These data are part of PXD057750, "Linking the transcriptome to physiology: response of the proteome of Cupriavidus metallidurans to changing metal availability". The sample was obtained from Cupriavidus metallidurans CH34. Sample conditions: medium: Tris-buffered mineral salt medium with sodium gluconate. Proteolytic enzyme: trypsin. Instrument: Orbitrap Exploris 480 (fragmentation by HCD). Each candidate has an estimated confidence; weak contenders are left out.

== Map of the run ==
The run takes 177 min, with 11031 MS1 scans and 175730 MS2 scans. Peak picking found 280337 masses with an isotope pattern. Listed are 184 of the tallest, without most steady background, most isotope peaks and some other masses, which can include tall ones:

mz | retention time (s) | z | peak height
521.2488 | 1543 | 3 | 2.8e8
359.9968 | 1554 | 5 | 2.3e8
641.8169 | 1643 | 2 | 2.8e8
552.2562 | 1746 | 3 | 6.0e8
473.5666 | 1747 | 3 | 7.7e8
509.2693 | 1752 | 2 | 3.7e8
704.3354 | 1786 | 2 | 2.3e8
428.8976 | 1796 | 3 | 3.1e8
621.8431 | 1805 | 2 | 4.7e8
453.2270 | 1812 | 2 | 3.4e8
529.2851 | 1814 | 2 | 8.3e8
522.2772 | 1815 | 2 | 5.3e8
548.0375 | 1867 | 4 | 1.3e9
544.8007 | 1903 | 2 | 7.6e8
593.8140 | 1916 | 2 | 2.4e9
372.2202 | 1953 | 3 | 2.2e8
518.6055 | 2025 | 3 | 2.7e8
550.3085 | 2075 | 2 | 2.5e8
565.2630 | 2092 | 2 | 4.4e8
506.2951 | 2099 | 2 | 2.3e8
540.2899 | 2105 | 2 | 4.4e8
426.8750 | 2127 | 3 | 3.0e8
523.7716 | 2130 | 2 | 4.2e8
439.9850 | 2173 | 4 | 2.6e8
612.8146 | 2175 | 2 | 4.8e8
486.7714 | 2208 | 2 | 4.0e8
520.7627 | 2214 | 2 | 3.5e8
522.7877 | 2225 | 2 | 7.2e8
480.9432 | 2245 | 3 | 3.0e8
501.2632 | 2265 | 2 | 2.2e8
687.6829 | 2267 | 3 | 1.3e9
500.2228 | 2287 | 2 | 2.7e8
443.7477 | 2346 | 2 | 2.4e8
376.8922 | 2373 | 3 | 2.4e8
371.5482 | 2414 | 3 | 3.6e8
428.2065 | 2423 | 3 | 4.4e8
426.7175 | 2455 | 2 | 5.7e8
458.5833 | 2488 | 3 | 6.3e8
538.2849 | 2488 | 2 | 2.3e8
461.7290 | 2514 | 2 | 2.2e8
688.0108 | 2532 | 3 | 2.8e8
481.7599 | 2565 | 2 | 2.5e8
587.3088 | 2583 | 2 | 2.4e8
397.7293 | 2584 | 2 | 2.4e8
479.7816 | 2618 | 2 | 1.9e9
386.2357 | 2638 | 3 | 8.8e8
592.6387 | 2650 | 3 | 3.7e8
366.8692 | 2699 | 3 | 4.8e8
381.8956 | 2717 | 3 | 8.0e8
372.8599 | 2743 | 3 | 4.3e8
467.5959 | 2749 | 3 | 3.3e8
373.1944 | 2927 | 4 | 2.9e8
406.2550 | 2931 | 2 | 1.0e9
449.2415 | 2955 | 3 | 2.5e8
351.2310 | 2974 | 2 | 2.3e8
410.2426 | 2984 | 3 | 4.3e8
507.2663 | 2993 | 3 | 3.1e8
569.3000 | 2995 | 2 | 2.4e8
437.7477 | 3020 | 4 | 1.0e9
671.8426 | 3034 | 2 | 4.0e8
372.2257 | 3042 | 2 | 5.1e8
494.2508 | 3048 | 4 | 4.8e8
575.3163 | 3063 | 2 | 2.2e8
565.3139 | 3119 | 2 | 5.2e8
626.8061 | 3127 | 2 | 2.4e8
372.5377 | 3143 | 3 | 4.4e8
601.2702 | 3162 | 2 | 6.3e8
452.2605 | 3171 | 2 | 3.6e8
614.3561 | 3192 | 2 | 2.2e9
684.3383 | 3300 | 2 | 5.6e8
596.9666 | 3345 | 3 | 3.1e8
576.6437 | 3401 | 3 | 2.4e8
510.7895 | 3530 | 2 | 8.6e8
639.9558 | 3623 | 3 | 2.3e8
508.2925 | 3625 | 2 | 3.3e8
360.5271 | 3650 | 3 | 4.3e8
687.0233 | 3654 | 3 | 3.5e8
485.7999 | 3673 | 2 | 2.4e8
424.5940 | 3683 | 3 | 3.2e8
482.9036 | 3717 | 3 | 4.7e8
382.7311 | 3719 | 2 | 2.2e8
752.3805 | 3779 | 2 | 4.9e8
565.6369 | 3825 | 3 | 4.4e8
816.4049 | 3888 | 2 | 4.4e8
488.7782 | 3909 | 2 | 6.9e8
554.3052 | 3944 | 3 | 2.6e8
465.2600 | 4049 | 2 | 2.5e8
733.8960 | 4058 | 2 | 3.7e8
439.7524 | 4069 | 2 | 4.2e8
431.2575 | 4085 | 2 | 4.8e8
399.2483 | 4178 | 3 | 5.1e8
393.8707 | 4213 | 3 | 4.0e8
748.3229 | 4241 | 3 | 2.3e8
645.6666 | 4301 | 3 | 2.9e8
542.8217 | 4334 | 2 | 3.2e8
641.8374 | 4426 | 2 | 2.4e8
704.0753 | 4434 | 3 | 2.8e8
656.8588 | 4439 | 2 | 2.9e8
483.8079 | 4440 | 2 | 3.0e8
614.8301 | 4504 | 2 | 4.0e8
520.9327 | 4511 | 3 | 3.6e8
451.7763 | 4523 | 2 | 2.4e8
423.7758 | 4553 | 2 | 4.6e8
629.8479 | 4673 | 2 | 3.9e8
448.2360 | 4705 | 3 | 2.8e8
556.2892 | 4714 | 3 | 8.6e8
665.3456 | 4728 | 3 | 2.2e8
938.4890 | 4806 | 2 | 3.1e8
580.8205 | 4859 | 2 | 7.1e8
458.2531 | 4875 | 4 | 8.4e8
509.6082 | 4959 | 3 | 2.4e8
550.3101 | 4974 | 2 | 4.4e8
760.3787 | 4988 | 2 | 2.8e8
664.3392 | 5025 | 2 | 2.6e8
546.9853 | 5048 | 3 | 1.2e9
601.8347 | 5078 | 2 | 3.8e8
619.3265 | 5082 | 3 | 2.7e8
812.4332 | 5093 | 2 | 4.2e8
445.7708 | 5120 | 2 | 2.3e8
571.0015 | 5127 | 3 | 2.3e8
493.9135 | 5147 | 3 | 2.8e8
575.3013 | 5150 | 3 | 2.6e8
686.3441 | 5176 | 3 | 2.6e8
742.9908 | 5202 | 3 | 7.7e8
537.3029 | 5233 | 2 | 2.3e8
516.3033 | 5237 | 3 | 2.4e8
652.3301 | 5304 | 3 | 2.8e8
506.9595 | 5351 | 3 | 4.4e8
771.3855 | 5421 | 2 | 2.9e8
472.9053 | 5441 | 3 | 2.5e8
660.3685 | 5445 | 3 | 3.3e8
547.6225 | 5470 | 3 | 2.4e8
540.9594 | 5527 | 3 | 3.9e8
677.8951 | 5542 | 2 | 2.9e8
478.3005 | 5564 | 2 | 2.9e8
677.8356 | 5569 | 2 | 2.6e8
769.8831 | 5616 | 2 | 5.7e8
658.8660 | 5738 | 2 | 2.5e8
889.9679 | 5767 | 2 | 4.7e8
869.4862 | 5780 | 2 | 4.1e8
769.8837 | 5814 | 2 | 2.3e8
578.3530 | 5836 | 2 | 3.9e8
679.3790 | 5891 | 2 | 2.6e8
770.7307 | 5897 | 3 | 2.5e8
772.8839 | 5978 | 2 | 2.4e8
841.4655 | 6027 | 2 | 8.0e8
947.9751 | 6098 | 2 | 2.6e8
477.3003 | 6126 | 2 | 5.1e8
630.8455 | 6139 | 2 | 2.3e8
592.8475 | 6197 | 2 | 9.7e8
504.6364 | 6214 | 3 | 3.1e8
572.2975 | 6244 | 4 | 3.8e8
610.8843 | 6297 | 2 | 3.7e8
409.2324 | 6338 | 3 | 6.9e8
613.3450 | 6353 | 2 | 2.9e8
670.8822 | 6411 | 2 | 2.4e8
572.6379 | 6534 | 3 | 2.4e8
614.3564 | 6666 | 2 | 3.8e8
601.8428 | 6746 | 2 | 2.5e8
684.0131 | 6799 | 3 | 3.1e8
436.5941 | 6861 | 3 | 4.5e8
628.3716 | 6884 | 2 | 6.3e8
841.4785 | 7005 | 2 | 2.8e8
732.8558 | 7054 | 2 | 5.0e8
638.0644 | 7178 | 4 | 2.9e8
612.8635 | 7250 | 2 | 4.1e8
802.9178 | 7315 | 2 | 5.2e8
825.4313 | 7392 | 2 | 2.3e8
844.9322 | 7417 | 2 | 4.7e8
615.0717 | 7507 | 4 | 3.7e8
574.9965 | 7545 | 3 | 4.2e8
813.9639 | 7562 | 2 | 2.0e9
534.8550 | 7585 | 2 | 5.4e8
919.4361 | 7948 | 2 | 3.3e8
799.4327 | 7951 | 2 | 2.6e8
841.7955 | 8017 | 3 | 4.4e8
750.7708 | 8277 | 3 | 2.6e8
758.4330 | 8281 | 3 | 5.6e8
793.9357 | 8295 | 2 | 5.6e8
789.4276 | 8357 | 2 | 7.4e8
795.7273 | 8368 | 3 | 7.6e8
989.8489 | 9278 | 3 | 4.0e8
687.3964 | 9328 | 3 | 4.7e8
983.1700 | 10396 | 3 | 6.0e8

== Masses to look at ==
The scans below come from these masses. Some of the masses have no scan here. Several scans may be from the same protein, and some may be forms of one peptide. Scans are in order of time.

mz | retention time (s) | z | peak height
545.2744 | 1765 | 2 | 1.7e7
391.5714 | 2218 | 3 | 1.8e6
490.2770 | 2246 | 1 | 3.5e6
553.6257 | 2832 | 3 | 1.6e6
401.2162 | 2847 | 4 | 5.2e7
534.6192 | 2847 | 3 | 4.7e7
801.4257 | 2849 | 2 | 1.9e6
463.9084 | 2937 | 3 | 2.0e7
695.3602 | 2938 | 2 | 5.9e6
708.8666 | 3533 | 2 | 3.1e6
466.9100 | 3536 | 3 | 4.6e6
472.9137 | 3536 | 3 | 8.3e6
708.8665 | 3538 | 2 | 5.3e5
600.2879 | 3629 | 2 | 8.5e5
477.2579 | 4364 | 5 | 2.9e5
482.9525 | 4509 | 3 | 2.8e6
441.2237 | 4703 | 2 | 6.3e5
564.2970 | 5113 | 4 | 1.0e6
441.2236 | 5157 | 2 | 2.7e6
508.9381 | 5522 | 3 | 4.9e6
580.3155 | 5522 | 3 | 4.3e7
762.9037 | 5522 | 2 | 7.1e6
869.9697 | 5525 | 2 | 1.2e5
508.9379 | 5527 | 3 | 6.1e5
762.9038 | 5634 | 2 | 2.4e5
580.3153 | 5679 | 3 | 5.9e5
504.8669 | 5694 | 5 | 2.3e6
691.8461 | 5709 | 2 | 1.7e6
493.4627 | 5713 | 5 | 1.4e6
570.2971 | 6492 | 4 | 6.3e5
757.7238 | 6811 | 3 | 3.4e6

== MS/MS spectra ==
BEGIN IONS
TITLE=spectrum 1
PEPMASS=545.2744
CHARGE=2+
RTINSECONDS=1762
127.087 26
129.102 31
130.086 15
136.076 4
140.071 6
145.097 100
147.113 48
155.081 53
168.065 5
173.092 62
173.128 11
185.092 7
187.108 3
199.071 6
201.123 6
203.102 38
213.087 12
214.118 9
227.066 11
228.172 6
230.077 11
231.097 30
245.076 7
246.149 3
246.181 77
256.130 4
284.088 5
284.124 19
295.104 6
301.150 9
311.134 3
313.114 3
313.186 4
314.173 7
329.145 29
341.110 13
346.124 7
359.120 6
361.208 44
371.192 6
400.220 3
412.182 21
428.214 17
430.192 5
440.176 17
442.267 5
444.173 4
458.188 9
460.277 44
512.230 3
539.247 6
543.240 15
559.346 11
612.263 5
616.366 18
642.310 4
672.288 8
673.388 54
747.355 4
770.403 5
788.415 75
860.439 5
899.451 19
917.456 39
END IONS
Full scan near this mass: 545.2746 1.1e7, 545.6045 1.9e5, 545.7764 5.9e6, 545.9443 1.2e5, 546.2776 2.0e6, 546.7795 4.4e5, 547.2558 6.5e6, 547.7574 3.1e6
Peptide: ATEN(+0.98)GGVVDVK (very strong, 99%)
Explained peaks:
129.102 → y1-H2O
130.086 → y1-NH3
145.097 → a2
147.113 → y1
155.081 → b2-H2O
173.092 → b2
203.102 → int. TE-CO
213.087 → int. TE-H2O
214.118 → int. GGV
227.066 → int. EN(+0.98)-H2O
228.172 → y2-H2O
230.077 → int. N(+0.98)GG
231.097 → int. TE
245.076 → int. EN(+0.98)
246.181 → y2
284.124 → b3-H2O
313.186 → int. GGVV
314.173 → int. VVD
329.145 → int. N(+0.98)GGV
346.124 → int. TEN(+0.98)
359.120 → int. EN(+0.98)GG
361.208 → y3
371.192 → int. GVVD
442.267 → y4-H2O
460.277 → y4
559.346 → y5
612.263 → b7-H2O
616.366 → y6
673.388 → y7
770.403 → y8-H2O
788.415 → y8
899.451 → y9-H2O
917.456 → y9

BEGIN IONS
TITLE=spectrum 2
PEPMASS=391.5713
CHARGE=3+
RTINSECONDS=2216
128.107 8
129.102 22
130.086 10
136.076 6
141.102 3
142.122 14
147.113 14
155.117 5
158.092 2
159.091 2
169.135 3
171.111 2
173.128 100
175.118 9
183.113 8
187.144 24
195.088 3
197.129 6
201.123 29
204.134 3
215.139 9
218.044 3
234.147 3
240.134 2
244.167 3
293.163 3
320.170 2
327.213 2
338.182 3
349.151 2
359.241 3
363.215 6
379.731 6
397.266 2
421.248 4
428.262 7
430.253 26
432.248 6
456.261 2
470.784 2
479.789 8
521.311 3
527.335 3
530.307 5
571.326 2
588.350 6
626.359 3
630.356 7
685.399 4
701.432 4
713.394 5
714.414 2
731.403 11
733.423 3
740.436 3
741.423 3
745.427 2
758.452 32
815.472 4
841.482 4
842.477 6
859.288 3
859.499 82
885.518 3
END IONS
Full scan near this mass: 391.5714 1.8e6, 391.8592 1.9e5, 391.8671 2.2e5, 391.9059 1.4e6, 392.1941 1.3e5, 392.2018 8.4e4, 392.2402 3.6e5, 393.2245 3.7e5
Peptide: ITVTGIRPTSK (very strong, 99%)
Explained peaks:
129.102 → y1-H2O
130.086 → y1-NH3
147.113 → y1
173.128 → int. TV-CO
183.113 → int. TV-H2O
187.144 → a2
197.129 → b2-H2O
201.123 → int. TV
215.139 → b2
234.147 → y2
327.213 → int. GIR
379.731 → y7++
421.248 → y8-H2O++
428.262 → int. TGIR
430.253 → y8++
432.248 → y4
470.784 → y9-H2O++
479.789 → y9++
521.311 → y10-H2O++
530.307 → y10++
571.326 → y5-NH3
588.350 → y5
701.432 → y6
740.436 → y7-H2O
741.423 → y7-NH3
758.452 → y7
841.482 → y8-H2O
842.477 → y8-NH3
859.499 → y8

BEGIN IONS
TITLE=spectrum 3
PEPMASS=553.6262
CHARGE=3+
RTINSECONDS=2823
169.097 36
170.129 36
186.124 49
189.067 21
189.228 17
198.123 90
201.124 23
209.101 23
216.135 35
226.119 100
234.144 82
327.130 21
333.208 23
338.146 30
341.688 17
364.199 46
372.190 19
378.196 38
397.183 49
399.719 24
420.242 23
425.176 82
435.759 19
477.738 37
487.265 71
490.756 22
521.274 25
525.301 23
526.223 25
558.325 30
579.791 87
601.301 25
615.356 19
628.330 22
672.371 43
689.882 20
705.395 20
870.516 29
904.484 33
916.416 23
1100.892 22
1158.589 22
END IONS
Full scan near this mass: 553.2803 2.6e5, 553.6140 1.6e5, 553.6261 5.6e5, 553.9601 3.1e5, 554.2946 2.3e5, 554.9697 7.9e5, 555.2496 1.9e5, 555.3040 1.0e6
Peptide: GK(+57.02)EVFHAQFGPAVSK (weak, 50%) or GKE(+57.02)VFHAQFGPAVSK (very weak, 15%) or something unlisted (very weak, 35%)
The fragments leave the site open.
Explained peaks (best match):
216.135 → y2-H2O
226.119 → b2-NH3
234.144 → y2
333.208 → y3
372.190 → b3
378.196 → b6++
477.738 → b8++
521.274 → y10++
558.325 → y6
579.791 → b10++
601.301 → b5-NH3
705.395 → y7
904.484 → y9
1158.589 → b10

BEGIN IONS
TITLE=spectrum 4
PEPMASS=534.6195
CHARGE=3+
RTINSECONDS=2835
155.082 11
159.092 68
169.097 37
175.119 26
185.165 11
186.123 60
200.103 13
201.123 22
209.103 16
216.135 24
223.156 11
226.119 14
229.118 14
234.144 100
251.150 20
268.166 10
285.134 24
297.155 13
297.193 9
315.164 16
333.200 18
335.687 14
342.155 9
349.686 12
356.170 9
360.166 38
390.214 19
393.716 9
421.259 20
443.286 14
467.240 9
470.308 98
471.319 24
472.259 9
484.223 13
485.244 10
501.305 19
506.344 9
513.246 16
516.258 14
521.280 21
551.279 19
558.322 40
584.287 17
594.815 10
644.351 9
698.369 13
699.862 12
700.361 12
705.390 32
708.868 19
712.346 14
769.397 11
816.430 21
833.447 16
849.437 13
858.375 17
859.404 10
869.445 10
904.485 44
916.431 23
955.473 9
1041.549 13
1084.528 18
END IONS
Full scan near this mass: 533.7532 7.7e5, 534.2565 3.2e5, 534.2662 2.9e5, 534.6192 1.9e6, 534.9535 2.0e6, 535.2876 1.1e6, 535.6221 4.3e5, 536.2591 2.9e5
Peptide: GKEVFHAQFGPAVSK (very strong, 99%)
Explained peaks:
155.082 → int. GP
169.097 → b2-NH3
186.123 → b2
200.103 → int. AQ
201.123 → int. EV-CO
209.103 → int. HA
216.135 → y2-H2O
226.119 → int. GPA
229.118 → int. EV
234.144 → y2
268.166 → int. PAV
285.134 → int. FH
297.155 → b3-H2O
315.164 → b3
349.686 → b6++
356.170 → int. FHA
501.305 → y5
513.246 → int. EVFH
521.280 → y10++
551.279 → b10++
558.322 → y6
594.815 → y11++
644.351 → y12++
698.369 → b6
699.862 → y13-H2O++
700.361 → y13-NH3++
705.390 → y7
708.868 → y13++
769.397 → b7
816.430 → y8-NH3
833.447 → y8
904.485 → y9
1041.549 → y10
1084.528 → b10-NH3

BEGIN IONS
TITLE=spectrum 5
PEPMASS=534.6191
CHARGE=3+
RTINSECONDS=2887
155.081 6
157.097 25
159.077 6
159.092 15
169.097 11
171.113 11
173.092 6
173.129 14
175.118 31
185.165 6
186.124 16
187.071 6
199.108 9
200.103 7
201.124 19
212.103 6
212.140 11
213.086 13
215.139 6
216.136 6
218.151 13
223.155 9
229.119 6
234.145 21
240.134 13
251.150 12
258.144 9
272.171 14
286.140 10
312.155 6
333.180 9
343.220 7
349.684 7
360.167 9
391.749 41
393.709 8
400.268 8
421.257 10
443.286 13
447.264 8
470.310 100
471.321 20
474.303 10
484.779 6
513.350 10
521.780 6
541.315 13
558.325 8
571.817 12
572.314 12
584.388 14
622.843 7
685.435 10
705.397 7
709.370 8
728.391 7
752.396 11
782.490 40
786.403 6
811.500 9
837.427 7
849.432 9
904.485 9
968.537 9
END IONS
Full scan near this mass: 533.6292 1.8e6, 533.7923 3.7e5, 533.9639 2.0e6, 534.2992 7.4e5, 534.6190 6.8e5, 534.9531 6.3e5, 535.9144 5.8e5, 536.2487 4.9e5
Same precursor as scan 4. The peaks in common include scan 4's b2, b6++, y2, y6, y7 and y9.
Peptide: GKEVFHAQFGPAVSK (strong, 90%)
Explained peaks:
169.097 → b2-NH3
186.124 → b2
199.108 → b4-NH3++
216.136 → y2-H2O
234.145 → y2
251.150 → y5++
349.684 → b6++
558.325 → y6
705.397 → y7
904.485 → y9

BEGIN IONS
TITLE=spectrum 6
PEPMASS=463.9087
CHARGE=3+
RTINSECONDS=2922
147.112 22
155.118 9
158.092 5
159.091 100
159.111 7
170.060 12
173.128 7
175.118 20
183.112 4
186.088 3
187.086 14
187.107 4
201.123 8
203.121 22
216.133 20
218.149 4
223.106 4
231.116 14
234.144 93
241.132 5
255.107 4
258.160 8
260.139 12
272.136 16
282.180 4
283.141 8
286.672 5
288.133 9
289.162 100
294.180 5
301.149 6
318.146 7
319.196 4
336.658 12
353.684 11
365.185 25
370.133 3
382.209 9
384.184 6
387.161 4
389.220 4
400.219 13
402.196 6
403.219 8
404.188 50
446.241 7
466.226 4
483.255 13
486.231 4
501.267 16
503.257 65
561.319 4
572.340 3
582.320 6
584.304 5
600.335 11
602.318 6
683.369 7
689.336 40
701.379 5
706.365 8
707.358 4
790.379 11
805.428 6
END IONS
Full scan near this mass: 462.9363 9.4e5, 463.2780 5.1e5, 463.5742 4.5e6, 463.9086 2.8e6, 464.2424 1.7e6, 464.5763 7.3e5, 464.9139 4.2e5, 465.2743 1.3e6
Peptide: GDKVTVTWVDNR (very strong, 99%)
Explained peaks:
158.092 → y1-NH3
159.091 → imm(W)
173.128 → int. VT-CO
175.118 → y1
183.112 → int. VT-H2O
201.123 → int. VT
260.139 → int. TW-CO
272.136 → y2-NH3
283.141 → b3-H2O
288.133 → int. TW
289.162 → y2
301.149 → b3
336.658 → y5-NH3++
382.209 → b4-H2O
387.161 → y3-NH3
400.219 → b4
404.188 → y3
483.255 → b5-H2O
486.231 → y4-NH3
501.267 → b5
503.257 → y4
572.340 → a6
582.320 → b6-H2O
600.335 → b6
683.369 → b7-H2O
689.336 → y5
701.379 → b7
790.379 → y6

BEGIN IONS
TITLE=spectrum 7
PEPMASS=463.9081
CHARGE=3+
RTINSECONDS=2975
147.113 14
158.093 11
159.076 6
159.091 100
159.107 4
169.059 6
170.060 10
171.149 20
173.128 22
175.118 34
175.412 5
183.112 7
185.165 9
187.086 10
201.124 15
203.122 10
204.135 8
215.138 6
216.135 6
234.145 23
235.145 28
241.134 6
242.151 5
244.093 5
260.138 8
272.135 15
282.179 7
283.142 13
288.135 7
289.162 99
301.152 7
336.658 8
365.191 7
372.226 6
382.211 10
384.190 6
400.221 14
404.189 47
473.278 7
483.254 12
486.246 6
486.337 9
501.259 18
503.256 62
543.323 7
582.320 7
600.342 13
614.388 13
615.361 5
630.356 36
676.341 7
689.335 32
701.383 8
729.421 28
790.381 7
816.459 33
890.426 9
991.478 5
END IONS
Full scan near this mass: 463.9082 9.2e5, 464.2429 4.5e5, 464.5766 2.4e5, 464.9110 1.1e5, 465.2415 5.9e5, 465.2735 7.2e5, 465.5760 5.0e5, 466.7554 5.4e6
The same precursor as scan 6. The peaks in common include scan 6's b6, b7, y1, y2, y3, y4, y5 and y6.
Peptide: GDKVTVTWVDNR (very strong, 99%)
Explained peaks:
158.093 → y1-NH3
159.091 → imm(W)
173.128 → int. VT-CO
175.118 → y1
183.112 → int. VT-H2O
201.124 → int. VT
260.138 → int. TW-CO
272.135 → y2-NH3
283.142 → b3-H2O
288.135 → int. TW
289.162 → y2
301.152 → b3
336.658 → y5-NH3++
372.226 → a4
382.211 → b4-H2O
400.221 → b4
404.189 → y3
483.254 → b5-H2O
501.259 → b5
503.256 → y4
582.320 → b6-H2O
600.342 → b6
689.335 → y5
701.383 → b7
790.381 → y6

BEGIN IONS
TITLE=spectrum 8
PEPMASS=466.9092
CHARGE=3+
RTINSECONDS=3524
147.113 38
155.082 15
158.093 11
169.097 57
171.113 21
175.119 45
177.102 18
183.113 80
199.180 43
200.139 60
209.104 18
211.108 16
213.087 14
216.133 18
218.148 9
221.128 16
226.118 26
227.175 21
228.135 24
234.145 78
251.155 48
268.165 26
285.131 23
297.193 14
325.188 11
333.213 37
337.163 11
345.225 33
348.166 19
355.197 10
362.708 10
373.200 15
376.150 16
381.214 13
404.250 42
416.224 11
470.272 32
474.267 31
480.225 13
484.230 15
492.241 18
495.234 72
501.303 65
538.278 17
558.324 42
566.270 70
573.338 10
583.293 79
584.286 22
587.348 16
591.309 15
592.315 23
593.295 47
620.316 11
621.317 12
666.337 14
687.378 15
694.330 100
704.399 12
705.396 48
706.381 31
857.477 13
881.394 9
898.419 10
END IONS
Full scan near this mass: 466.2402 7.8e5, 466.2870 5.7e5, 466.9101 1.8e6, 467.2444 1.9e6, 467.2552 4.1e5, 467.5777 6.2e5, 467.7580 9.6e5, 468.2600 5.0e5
Compared with scan 5, the neutral mass is about 203.13 Da lighter. Recurring here: scan 5's y2, y5++, y6 and y7.
Peptide: (-18.01)-EVFHAQFGPAVSK (moderate, 65%) or something unlisted (very weak, 35%)
Explained peaks:
147.113 → y1
155.082 → int. GP
169.097 → int. PA
171.113 → int. AV
183.113 → a2
209.104 → int. HA
211.108 → b2
216.133 → y2-H2O
226.118 → int. GPA
234.145 → y2
251.155 → y5++
268.165 → int. PAV
325.188 → int. GPAV
333.213 → y3
337.163 → int. HAQ
355.197 → int. PAVS
404.250 → y4
484.230 → int. FHAQ
495.234 → b4
501.303 → y5
538.278 → a5
558.324 → y6
566.270 → b5
583.293 → b11++
666.337 → a6
687.378 → y7-H2O
694.330 → b6
705.396 → y7
881.394 → b8-NH3
898.419 → b8

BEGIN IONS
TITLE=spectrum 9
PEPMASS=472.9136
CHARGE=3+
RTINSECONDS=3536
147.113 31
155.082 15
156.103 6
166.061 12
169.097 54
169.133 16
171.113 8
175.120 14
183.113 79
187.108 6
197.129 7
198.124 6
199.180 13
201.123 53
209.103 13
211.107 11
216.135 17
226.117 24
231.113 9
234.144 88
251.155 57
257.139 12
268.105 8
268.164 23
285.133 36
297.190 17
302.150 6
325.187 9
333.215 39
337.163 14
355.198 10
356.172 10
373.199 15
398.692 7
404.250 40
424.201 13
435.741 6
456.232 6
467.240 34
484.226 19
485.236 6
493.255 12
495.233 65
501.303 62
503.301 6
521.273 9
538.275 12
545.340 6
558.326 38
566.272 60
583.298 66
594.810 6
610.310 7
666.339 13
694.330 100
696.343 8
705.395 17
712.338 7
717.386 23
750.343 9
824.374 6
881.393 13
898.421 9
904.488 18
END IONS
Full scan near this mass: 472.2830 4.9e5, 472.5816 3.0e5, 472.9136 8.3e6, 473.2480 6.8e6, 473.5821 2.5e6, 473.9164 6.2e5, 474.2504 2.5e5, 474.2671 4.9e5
Compared with scan 5, this peptide measures about 185.12 Da lighter. Shared peaks include scan 5's y2, y5++, y6, y7 and y9.
Peptide: EVFHAQFGPAVSK (very strong, 99%)
Explained peaks:
147.113 → y1
155.082 → int. GP
169.097 → int. PA
171.113 → int. AV
187.108 → int. VS
201.123 → a2
209.103 → int. HA
211.107 → b2-H2O
216.135 → y2-H2O
226.117 → int. GPA
234.144 → y2
251.155 → y5++
257.139 → int. FH-CO
268.164 → int. PAV
285.133 → int. FH
302.150 → int. FGP
325.187 → int. GPAV
333.215 → y3
337.163 → int. HAQ
355.198 → int. PAVS
356.172 → int. FHA
404.250 → y4
467.240 → precursor-NH3+++
484.226 → int. FHAQ
495.233 → b4-H2O
501.303 → y5
521.273 → y10++
558.326 → y6
566.272 → b5-H2O
583.298 → b11-H2O++
594.810 → y11++
694.330 → b6-H2O
705.395 → y7
712.338 → b6
898.421 → b8-H2O
904.488 → y9

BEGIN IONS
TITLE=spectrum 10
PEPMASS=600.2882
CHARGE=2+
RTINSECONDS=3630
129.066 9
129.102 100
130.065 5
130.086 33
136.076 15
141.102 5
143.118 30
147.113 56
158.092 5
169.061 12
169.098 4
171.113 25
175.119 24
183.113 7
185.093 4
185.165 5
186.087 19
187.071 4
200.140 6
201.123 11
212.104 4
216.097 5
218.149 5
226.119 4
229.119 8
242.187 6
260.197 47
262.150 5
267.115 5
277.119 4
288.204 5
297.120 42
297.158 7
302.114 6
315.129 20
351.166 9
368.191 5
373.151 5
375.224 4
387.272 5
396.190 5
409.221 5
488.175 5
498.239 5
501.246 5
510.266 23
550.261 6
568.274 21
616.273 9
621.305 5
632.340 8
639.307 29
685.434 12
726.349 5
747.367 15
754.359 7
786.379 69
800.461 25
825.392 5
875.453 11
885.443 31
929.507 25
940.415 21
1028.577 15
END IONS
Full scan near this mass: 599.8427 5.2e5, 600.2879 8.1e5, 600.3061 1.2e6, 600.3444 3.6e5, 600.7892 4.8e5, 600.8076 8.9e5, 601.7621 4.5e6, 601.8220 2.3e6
Peptide: EGQVFETFSR (very strong, 99%)
Explained peaks:
158.092 → y1-NH3
169.061 → b2-H2O
175.119 → y1
187.071 → b2
262.150 → y2
297.120 → b3-H2O
315.129 → b3
396.190 → b4-H2O
409.221 → y3
510.266 → y4
621.305 → y5-H2O
639.307 → y5
786.379 → y6
885.443 → y7

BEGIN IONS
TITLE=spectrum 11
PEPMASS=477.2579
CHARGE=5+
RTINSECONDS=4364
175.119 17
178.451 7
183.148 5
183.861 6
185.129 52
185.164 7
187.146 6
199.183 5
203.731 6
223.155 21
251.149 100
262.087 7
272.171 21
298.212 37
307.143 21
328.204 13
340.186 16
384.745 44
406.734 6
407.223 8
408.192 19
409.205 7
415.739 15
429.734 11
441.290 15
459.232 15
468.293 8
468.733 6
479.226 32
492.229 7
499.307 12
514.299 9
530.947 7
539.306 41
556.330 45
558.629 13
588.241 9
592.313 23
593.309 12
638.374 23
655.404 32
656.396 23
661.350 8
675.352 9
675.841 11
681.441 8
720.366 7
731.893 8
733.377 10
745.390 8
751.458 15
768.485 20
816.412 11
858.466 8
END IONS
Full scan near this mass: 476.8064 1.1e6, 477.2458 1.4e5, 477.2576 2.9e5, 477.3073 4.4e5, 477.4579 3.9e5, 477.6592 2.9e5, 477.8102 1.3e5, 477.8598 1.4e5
Peptide: K(+57.02)DASGKTIPAWHIQTVIATC(+57.02)K (very weak, 15%) or KDASGK(+57.02)TIPAWHIQTVIATC(+57.02)K (very weak, 15%) or (+57.02)-KDASGKTIPAWHIQTVIATC(+57.02)K (very weak, 5%) or something unlisted (moderate, 65%)
The fragments leave the site open.
Explained peaks (best match):
307.143 → y2
408.192 → y3
429.734 → b8++
479.226 → y4
530.947 → b14+++
592.313 → y5
675.352 → b12++
731.893 → b13++
745.390 → b7
858.466 → b8

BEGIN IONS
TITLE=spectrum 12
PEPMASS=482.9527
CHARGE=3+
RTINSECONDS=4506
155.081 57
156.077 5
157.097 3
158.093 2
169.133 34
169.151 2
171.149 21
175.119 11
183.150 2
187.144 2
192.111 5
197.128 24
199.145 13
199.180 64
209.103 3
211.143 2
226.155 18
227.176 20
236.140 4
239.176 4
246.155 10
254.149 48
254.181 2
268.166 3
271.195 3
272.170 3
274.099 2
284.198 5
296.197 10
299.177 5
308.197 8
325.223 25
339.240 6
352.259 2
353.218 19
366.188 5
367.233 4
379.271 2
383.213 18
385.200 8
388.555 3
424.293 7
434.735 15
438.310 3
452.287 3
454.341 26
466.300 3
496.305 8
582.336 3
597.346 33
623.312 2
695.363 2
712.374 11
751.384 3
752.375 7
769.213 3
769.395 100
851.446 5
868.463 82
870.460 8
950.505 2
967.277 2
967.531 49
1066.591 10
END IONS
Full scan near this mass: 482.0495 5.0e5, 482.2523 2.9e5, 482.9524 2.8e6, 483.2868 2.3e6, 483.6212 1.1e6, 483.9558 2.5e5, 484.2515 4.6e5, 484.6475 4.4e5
Peptide: ILGPVVVGDTIHAR (very strong, 99%)
Explained peaks:
155.081 → int. GP
157.097 → int. VG
158.093 → y1-NH3
169.133 → int. PV-CO
171.149 → int. VV-CO
175.119 → y1
192.111 → y3++
197.128 → int. PV
199.145 → int. VV
199.180 → a2
209.103 → int. HA
227.176 → b2
246.155 → y2
254.149 → int. GPV
268.166 → int. LGP
284.198 → b3
296.197 → int. PVV
299.177 → y5++
353.218 → int. GPVV
366.188 → y3-NH3
367.233 → int. LGPV
383.213 → y3
385.200 → y7++
388.555 → y11+++
434.735 → y8++
452.287 → int. PVVVG
597.346 → y5
712.374 → y6
751.384 → y7-H2O
752.375 → y7-NH3
769.395 → y7
868.463 → y8
950.505 → y9-NH3
967.531 → y9
1066.591 → y10

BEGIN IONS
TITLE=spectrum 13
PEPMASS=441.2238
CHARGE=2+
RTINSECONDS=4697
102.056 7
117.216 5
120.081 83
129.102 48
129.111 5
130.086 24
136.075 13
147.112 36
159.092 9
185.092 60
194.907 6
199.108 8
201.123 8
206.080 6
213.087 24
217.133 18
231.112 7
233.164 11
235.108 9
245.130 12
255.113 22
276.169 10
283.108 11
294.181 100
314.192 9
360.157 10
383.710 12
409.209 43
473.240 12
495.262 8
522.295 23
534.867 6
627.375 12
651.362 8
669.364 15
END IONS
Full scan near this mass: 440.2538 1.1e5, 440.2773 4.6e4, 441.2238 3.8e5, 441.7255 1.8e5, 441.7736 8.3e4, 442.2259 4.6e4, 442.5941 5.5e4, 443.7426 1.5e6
Peptide: DPFLN(+0.98)FK (very strong, 99%)
Explained peaks:
120.081 → imm(F)
129.102 → y1-H2O
130.086 → y1-NH3
147.112 → y1
185.092 → a2
213.087 → b2
217.133 → int. PF-CO
245.130 → int. PF
276.169 → y2-H2O
294.181 → y2
360.157 → b3
383.710 → y6++
409.209 → y3
473.240 → b4
522.295 → y4
669.364 → y5

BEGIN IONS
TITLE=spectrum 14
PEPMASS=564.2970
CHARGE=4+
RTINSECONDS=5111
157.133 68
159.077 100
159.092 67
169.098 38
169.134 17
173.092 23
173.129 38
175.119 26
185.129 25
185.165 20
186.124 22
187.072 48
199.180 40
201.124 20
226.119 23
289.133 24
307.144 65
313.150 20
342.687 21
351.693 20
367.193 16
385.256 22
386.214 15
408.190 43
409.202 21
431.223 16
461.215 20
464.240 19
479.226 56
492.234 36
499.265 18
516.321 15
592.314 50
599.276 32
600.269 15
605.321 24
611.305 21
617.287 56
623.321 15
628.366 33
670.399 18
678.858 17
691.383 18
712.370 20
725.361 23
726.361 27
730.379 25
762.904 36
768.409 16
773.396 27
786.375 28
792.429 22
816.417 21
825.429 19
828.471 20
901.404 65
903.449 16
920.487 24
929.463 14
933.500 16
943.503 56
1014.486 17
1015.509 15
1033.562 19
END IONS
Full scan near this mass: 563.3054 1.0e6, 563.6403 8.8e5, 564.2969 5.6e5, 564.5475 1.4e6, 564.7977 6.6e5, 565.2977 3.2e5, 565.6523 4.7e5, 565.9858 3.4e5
Peptide: DASGK(+57.02)TIPAWHIQTVIATC(+57.02)K (moderate, 65%) or something unlisted (very weak, 35%)
Explained peaks:
157.133 → int. IA-CO
159.077 → a2
159.092 → imm(W)
169.098 → int. PA
173.092 → int. AT
173.129 → int. TV-CO
185.129 → int. IA
187.072 → b2
201.124 → int. TV
289.133 → y2-H2O
307.144 → y2
408.190 → y3
431.223 → int. SGK(+57.02)T
461.215 → y4-H2O
479.226 → y4
492.234 → int. PAWH
592.314 → y5
599.276 → b6-H2O
600.269 → b6-NH3
605.321 → int. PAWHI
611.305 → b11++
617.287 → b6
678.858 → y11++
691.383 → y6
712.370 → b7-H2O
730.379 → b7
762.904 → y13++
773.396 → b14-H2O++
792.429 → y7
903.449 → y8-NH3
920.487 → y8
1033.562 → y9

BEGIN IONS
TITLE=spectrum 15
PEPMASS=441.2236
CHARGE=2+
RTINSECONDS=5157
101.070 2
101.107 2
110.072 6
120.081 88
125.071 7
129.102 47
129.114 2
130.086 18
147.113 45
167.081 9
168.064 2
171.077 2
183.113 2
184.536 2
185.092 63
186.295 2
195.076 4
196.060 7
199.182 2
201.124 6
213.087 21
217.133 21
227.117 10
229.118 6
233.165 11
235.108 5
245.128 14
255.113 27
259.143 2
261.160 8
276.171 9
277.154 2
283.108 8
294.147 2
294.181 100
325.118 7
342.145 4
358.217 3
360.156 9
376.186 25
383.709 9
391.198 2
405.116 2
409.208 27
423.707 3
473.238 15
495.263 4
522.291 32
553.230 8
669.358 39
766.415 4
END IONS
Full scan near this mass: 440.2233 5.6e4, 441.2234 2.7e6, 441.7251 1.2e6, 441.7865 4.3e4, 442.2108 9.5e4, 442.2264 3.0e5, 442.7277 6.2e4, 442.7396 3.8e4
The same precursor as scan 13, but 8 min later. The peaks in common include that scan's b3, b4, y1, y2, y3, y4, y5 and y6++.
Peptide: DPFLN(+0.98)FK (very strong, 99%)
Explained peaks:
101.107 → imm(K)
120.081 → imm(F)
129.102 → y1-H2O
130.086 → y1-NH3
147.113 → y1
185.092 → a2
195.076 → b2-H2O
201.124 → int. LN(+0.98)-CO
213.087 → b2
217.133 → int. PF-CO
229.118 → int. LN(+0.98)
233.165 → int. FL-CO
245.128 → int. PF
261.160 → int. FL
276.171 → y2-H2O
277.154 → y2-NH3
294.181 → y2
342.145 → b3-H2O
360.156 → b3
376.186 → int. FLN(+0.98)
383.709 → y6++
391.198 → y3-H2O
409.208 → y3
473.238 → b4
522.291 → y4
669.358 → y5
766.415 → y6

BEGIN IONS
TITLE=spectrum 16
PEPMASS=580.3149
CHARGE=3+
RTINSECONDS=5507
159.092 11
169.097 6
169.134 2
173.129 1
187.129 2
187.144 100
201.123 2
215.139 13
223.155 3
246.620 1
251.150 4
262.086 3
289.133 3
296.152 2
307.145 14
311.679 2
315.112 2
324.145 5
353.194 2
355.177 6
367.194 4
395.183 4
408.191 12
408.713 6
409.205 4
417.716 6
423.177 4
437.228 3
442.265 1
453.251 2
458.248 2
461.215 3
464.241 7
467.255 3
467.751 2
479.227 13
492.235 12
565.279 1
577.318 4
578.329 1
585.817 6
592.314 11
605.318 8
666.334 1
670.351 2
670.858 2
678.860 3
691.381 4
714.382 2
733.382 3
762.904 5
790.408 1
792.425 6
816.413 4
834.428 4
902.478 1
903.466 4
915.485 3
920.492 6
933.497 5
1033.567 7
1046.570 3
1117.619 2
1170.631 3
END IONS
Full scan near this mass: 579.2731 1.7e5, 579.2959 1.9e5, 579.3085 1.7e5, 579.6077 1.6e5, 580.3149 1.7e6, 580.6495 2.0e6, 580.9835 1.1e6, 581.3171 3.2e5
Peptide: TIPAWHIQTVIATC(+57.02)K (very strong, 99%)
Explained peaks:
159.092 → imm(W)
169.097 → int. PA
173.129 → int. TV-CO
187.144 → a2
201.123 → int. TV
215.139 → b2
223.155 → int. HI-CO
251.150 → int. HI
262.086 → int. TC(+57.02)
289.133 → y2-H2O
296.152 → int. WH-CO
307.145 → y2
324.145 → int. WH
355.177 → int. PAW
395.183 → int. AWH
408.191 → y3
437.228 → int. WHI
442.265 → int. IQTV
461.215 → y4-H2O
479.227 → y4
492.235 → int. PAWH
585.817 → y10++
592.314 → y5
605.318 → int. PAWHI
670.351 → y11-NH3++
670.858 → y11-NH3++ iso1
678.860 → y11++
691.381 → y6
714.382 → y12++
733.382 → int. PAWHIQ
762.904 → y13++
792.425 → y7
902.478 → y8-H2O
903.466 → y8-NH3
920.492 → y8
1033.567 → y9
1170.631 → y10

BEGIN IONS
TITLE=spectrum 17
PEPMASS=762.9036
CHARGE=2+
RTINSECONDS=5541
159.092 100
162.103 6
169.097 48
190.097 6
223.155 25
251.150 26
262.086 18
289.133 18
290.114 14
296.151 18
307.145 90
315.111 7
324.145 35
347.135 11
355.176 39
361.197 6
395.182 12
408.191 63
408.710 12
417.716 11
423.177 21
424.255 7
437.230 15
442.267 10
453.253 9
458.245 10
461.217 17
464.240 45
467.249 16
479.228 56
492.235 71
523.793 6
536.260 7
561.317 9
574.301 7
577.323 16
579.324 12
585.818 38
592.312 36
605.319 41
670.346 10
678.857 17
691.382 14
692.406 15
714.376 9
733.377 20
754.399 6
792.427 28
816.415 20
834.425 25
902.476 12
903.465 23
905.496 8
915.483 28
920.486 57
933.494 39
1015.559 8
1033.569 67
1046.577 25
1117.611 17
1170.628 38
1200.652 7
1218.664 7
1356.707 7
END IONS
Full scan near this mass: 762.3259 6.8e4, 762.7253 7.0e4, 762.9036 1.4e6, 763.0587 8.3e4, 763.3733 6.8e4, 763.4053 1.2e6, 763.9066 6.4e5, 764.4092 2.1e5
Against scan 16, this peptide measures about 214.13 Da lighter. The two peak together, so the shorter may have broken off the longer in the ion source. Recurring here: that scan's y6, y7, y8, y9, y10, y10++, y11++ and y12++.
Peptide: PAWHIQTVIATC(+57.02)K (very strong, 99%)
Explained peaks:
159.092 → imm(W)
169.097 → b2
223.155 → int. HI-CO
251.150 → int. HI
262.086 → int. TC(+57.02)
289.133 → y2-H2O
290.114 → y2-NH3
296.151 → int. WH-CO
307.145 → y2
324.145 → int. WH
355.176 → b3
395.182 → int. AWH
408.191 → y3
408.710 → b7-H2O++
417.716 → b7++
437.230 → int. WHI
442.267 → int. IQTV
458.245 → b8-H2O++
461.217 → y4-H2O
464.240 → a4
467.249 → b8++
479.228 → y4
492.235 → b4
523.793 → b9++
574.301 → y5-H2O
577.323 → a5
585.818 → y10++
592.312 → y5
605.319 → b5
670.346 → y11-NH3++
678.857 → y11++
691.382 → y6
714.376 → y12++
733.377 → b6
792.427 → y7
816.415 → b7-H2O
834.425 → b7
902.476 → y8-H2O
903.465 → y8-NH3
905.496 → a8
915.483 → b8-H2O
920.486 → y8
933.494 → b8
1015.559 → y9-H2O
1033.569 → y9
1046.577 → b9
1117.611 → b10
1170.628 → y10
1200.652 → b11-H2O
1218.664 → b11
1356.707 → y11

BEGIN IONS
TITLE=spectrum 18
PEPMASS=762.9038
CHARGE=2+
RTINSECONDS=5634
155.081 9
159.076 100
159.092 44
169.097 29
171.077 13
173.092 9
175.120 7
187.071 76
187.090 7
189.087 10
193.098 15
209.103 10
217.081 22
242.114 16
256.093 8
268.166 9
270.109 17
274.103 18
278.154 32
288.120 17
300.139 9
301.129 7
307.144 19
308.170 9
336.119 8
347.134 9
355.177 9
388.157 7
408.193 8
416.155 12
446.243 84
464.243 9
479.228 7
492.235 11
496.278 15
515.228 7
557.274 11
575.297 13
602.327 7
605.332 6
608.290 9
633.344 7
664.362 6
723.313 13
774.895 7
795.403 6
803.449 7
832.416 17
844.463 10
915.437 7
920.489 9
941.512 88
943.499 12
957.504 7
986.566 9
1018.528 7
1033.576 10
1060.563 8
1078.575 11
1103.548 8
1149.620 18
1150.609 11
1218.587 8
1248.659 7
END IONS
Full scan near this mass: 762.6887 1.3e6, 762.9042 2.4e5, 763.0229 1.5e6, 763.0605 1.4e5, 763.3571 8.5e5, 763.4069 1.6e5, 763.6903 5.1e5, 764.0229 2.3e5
Same precursor as scan 17, but 2 min later. Shared peaks include that scan's b2, b3, b4, y2, y3, y4, y8 and y9.
Peptide: PAWHIQTVIATC(+57.02)K (strong, 85%) or something unlisted (very weak, 15%)
Explained peaks:
159.092 → imm(W)
169.097 → b2
307.144 → y2
355.177 → b3
408.193 → y3
464.243 → a4
479.228 → y4
492.235 → b4
920.489 → y8
1033.576 → y9

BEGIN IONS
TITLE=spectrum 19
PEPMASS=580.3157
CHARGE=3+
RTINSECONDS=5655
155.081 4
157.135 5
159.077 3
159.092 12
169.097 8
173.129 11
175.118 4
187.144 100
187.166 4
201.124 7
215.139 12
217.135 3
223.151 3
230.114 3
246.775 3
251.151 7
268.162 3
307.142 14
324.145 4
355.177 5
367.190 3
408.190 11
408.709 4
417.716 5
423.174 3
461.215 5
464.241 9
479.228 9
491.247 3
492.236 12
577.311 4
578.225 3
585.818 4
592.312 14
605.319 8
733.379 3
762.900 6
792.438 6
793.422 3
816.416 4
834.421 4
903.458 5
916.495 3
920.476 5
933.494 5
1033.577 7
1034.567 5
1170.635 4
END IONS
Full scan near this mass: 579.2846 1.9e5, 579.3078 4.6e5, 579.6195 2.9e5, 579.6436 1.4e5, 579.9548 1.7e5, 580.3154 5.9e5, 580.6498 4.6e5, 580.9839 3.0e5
Same precursor as scan 16, but 2 min later. The peaks in common include that scan's y4, y5, y7, y8, y9, y10, y10++ and y13++.
Peptide: TIPAWHIQTVIATC(+57.02)K (very strong, 99%)
Explained peaks:
159.092 → imm(W)
169.097 → int. PA
173.129 → int. TV-CO
187.144 → a2
201.124 → int. TV
215.139 → b2
230.114 → int. QT
251.151 → int. HI
307.142 → y2
324.145 → int. WH
355.177 → int. PAW
408.190 → y3
461.215 → y4-H2O
479.228 → y4
492.236 → int. PAWH
577.311 → y10-NH3++
585.818 → y10++
592.312 → y5
605.319 → int. PAWHI
733.379 → int. PAWHIQ
762.900 → y13++
792.438 → y7
903.458 → y8-NH3
920.476 → y8
1033.577 → y9
1170.635 → y10

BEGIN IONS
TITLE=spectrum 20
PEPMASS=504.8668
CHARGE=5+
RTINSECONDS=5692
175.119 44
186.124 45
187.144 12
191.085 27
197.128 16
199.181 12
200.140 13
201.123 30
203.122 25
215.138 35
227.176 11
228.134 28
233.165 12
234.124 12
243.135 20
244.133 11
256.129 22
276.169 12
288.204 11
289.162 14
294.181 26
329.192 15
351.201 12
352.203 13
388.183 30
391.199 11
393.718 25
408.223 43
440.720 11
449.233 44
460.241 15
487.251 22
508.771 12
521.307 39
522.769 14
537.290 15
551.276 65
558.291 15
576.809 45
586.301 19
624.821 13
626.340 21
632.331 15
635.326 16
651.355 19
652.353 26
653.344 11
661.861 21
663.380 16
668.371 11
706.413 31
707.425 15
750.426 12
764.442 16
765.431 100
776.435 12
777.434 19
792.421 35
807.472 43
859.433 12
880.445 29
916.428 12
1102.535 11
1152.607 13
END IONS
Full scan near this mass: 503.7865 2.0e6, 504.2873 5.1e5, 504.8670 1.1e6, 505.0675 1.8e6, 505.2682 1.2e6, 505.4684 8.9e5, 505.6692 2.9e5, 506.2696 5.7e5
Against scan 4, the neutral mass is about 918.46 Da heavier. Recurring here: that scan's b2 and b10++. Shifted by that mass: scan 4's y2 to 1152.607 (y9 here).
Peptide: GKEVFHAQFGPAVSK(+57.02)DPFLNFK (moderate, 75%) or something unlisted (very weak, 25%)
Explained peaks:
186.124 → b2
200.140 → int. LN-CO
228.134 → int. LN
276.169 → y2-H2O
294.181 → y2
388.183 → int. SK(+57.02)D
391.199 → y3-NH3
408.223 → y3
440.720 → b8-NH3++
449.233 → b8++
487.251 → int. VSK(+57.02)D
521.307 → y4
522.769 → b9++
551.276 → b10++
576.809 → y9++
626.340 → y10++
635.326 → b12++
651.355 → y5-NH3
653.344 → y11-NH3++
661.861 → y11++
668.371 → y5
765.431 → y6
880.445 → y7
1152.607 → y9

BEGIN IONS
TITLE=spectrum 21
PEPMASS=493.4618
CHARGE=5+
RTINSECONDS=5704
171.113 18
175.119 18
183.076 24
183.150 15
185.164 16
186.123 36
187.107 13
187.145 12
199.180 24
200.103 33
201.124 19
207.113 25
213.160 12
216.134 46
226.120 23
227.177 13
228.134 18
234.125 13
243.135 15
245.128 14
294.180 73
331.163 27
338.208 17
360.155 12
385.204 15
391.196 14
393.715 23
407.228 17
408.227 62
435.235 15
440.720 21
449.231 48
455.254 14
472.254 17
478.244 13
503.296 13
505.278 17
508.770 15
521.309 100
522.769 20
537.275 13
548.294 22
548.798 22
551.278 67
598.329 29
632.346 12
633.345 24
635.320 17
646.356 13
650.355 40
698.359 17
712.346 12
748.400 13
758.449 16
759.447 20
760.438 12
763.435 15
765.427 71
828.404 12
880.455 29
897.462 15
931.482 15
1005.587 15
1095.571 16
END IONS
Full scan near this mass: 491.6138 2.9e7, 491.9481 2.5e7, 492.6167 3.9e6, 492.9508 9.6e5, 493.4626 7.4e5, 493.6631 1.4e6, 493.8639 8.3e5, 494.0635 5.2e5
Against scan 4, this peptide measures about 861.44 Da heavier. The peaks in common include scan 4's b2, b6 and b10++. Shifted by that mass: that scan's y2 to 1095.571 (y9 here).
Peptide: GKEVFHAQFGPAVSKDPFLNFK (very strong, 99%)
Explained peaks:
171.113 → int. AV
186.123 → b2
187.107 → int. VS
200.103 → int. AQ
216.134 → int. SK
226.120 → int. GPA
228.134 → int. LN
245.128 → int. PF
294.180 → y2
331.163 → int. SKD
360.155 → int. DPF
385.204 → b7++
391.196 → y3-NH3
408.227 → y3
440.720 → b8-NH3++
449.231 → b8++
472.254 → int. PFLN
503.296 → y4-H2O
521.309 → y4
522.769 → b9++
548.294 → y9++
548.798 → y9++ iso1
551.278 → b10++
633.345 → y11++
635.320 → b12++
698.359 → b6
748.400 → y6-NH3
765.427 → y6
880.455 → y7
897.462 → b8
1095.571 → y9

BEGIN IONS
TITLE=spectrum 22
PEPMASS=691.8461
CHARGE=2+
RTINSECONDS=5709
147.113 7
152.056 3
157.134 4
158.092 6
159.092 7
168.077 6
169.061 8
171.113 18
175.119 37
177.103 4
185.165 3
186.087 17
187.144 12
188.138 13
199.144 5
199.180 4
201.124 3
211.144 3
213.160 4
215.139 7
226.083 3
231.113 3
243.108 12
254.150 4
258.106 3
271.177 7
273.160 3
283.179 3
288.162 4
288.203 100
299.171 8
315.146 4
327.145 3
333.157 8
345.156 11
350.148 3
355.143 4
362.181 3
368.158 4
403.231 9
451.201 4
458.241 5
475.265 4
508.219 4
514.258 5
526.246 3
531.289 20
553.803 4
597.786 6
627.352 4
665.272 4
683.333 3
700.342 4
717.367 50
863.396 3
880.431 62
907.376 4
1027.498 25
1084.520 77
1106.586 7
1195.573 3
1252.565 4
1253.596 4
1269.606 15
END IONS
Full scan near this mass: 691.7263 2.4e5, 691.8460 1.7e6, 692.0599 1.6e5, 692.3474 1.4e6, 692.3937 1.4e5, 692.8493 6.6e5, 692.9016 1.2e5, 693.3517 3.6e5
Peptide: LGQGFYWQDIR (very strong, 99%)
Explained peaks:
158.092 → y1-NH3
159.092 → imm(W)
171.113 → b2
175.119 → y1
186.087 → int. GQ
243.108 → int. GQG
271.177 → a3
288.203 → y2
299.171 → b3
315.146 → int. WQ
333.157 → int. QGF
350.148 → int. YW
368.158 → int. GFY
403.231 → y3
514.258 → y7++
531.289 → y4
597.786 → y9-H2O++
683.333 → precursor-NH3++
700.342 → y5-NH3
717.367 → y5
880.431 → y6
1027.498 → y7
1084.520 → y8
1252.565 → y10-NH3
1269.606 → y10

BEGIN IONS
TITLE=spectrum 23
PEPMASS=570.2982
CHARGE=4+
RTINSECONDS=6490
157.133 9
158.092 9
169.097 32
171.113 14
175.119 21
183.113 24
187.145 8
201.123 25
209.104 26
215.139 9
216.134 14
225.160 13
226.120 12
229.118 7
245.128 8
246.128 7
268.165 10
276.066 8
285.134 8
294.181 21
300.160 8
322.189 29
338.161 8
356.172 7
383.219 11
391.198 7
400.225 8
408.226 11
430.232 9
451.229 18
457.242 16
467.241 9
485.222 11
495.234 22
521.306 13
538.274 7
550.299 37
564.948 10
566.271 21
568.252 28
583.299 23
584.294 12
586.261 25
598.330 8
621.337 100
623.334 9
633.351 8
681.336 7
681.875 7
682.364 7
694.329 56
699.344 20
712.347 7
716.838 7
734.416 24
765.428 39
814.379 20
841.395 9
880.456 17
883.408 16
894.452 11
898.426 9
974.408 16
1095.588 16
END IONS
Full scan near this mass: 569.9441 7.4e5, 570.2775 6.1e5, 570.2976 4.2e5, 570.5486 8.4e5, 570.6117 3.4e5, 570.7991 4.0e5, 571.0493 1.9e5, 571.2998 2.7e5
Compared with scan 21, this peptide measures about 185.11 Da lighter. Recurring here: scan 21's y2, y3, y4, y6, y7, y9 and y11++. Moved by the same mass: that scan's b8 to 712.347 (b6 here).
Peptide: EVFHAQFGPAVSKDPFLNFK (very strong, 99%)
Explained peaks:
201.123 → a2
226.120 → int. GPA
229.118 → b2
268.165 → int. PAV
294.181 → y2
383.219 → y6++
391.198 → y3-NH3
408.226 → y3
430.232 → int. VSKD
495.234 → b4-H2O
521.306 → y4
566.271 → b5-H2O
583.299 → b11-H2O++
584.294 → b5
633.351 → y11++
681.875 → y12++
694.329 → b6-H2O
712.347 → b6
765.428 → y6
841.395 → b7-H2O
880.456 → y7
898.426 → b8-H2O
1095.588 → y9
Probable co-eluting peptide: HAFETLDC(+57.02)IAVEFR [z=3] - y1 175.119, b2 209.104, y2 322.189, b3 356.172, y3 451.229, y4 550.299, b5 586.261, y5 621.337, b6 699.344, y6 734.416, b7 814.379, y7 894.452, b8 974.408

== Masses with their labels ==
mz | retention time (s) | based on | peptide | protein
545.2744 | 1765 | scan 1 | ATEN(+0.98)GGVVDVK | soxZ
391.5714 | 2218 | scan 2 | ITVTGIRPTSK | FAS1-like dehydratase domain-containing protein (Q1LFY6)
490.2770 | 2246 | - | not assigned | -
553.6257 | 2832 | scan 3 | GK(+57.02)EVFHAQFGPAVSK (uncertain) | soxZ, if the peptide is right
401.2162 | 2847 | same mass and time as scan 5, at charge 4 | GKEVFHAQFGPAVSK | soxZ
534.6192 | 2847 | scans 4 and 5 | GKEVFHAQFGPAVSK | soxZ
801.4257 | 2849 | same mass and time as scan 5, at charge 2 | GKEVFHAQFGPAVSK | soxZ
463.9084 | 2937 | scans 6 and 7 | GDKVTVTWVDNR | soxZ
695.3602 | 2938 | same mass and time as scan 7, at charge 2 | GDKVTVTWVDNR | soxZ
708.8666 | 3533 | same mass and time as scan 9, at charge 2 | EVFHAQFGPAVSK | soxZ
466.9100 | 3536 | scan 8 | (-18.01)-EVFHAQFGPAVSK (uncertain) | soxZ, if the peptide is right
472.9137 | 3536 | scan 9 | EVFHAQFGPAVSK | soxZ
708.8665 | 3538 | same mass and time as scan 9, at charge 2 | EVFHAQFGPAVSK | soxZ
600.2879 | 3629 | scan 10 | EGQVFETFSR | FAS1-like dehydratase domain-containing protein (Q1LFY6)
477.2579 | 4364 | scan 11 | K(+57.02)DASGKTIPAWHIQTVIATC(+57.02)K (only a guess) | soxZ, if the peptide is right
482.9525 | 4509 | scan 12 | ILGPVVVGDTIHAR | FAS1-like dehydratase domain-containing protein (Q1LFY6)
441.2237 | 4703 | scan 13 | DPFLN(+0.98)FK | soxZ
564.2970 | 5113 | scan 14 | DASGK(+57.02)TIPAWHIQTVIATC(+57.02)K (uncertain) | soxZ, if the peptide is right
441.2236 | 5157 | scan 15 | DPFLN(+0.98)FK | soxZ
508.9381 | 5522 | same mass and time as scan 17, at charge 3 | PAWHIQTVIATC(+57.02)K | soxZ
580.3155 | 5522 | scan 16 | TIPAWHIQTVIATC(+57.02)K | soxZ
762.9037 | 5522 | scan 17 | PAWHIQTVIATC(+57.02)K | soxZ
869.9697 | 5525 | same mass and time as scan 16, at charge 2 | TIPAWHIQTVIATC(+57.02)K | soxZ
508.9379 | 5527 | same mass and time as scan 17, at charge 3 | PAWHIQTVIATC(+57.02)K | soxZ
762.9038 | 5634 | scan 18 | PAWHIQTVIATC(+57.02)K | soxZ
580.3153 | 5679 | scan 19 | TIPAWHIQTVIATC(+57.02)K | soxZ
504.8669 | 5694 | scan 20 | GKEVFHAQFGPAVSK(+57.02)DPFLNFK (uncertain) | soxZ, if the peptide is right
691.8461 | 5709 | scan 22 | LGQGFYWQDIR | FAS1-like dehydratase domain-containing protein (Q1LFY6)
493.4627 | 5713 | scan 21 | GKEVFHAQFGPAVSKDPFLNFK | soxZ
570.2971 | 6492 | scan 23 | EVFHAQFGPAVSKDPFLNFK | soxZ
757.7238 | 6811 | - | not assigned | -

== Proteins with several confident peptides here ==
- Scans 1, 4, 5, 6, 7, 9, 13, 15, 16, 17, 18, 19, 21 and 23: 9 peptides of Sulfur oxidation protein (SoxZ) (soxZ, Q1LHT2). These scans cover residues 9-19, 38-74 and 81-92 of its 103 residues. Scans 3, 8, 11, 14 and 20 may belong here too.
- Scans 2, 10, 12 and 22: 4 peptides of FAS1-like dehydratase domain-containing protein (Rmet_4072, Q1LFY6). These scans cover residues 9-29 and 97-121 of its 153 residues.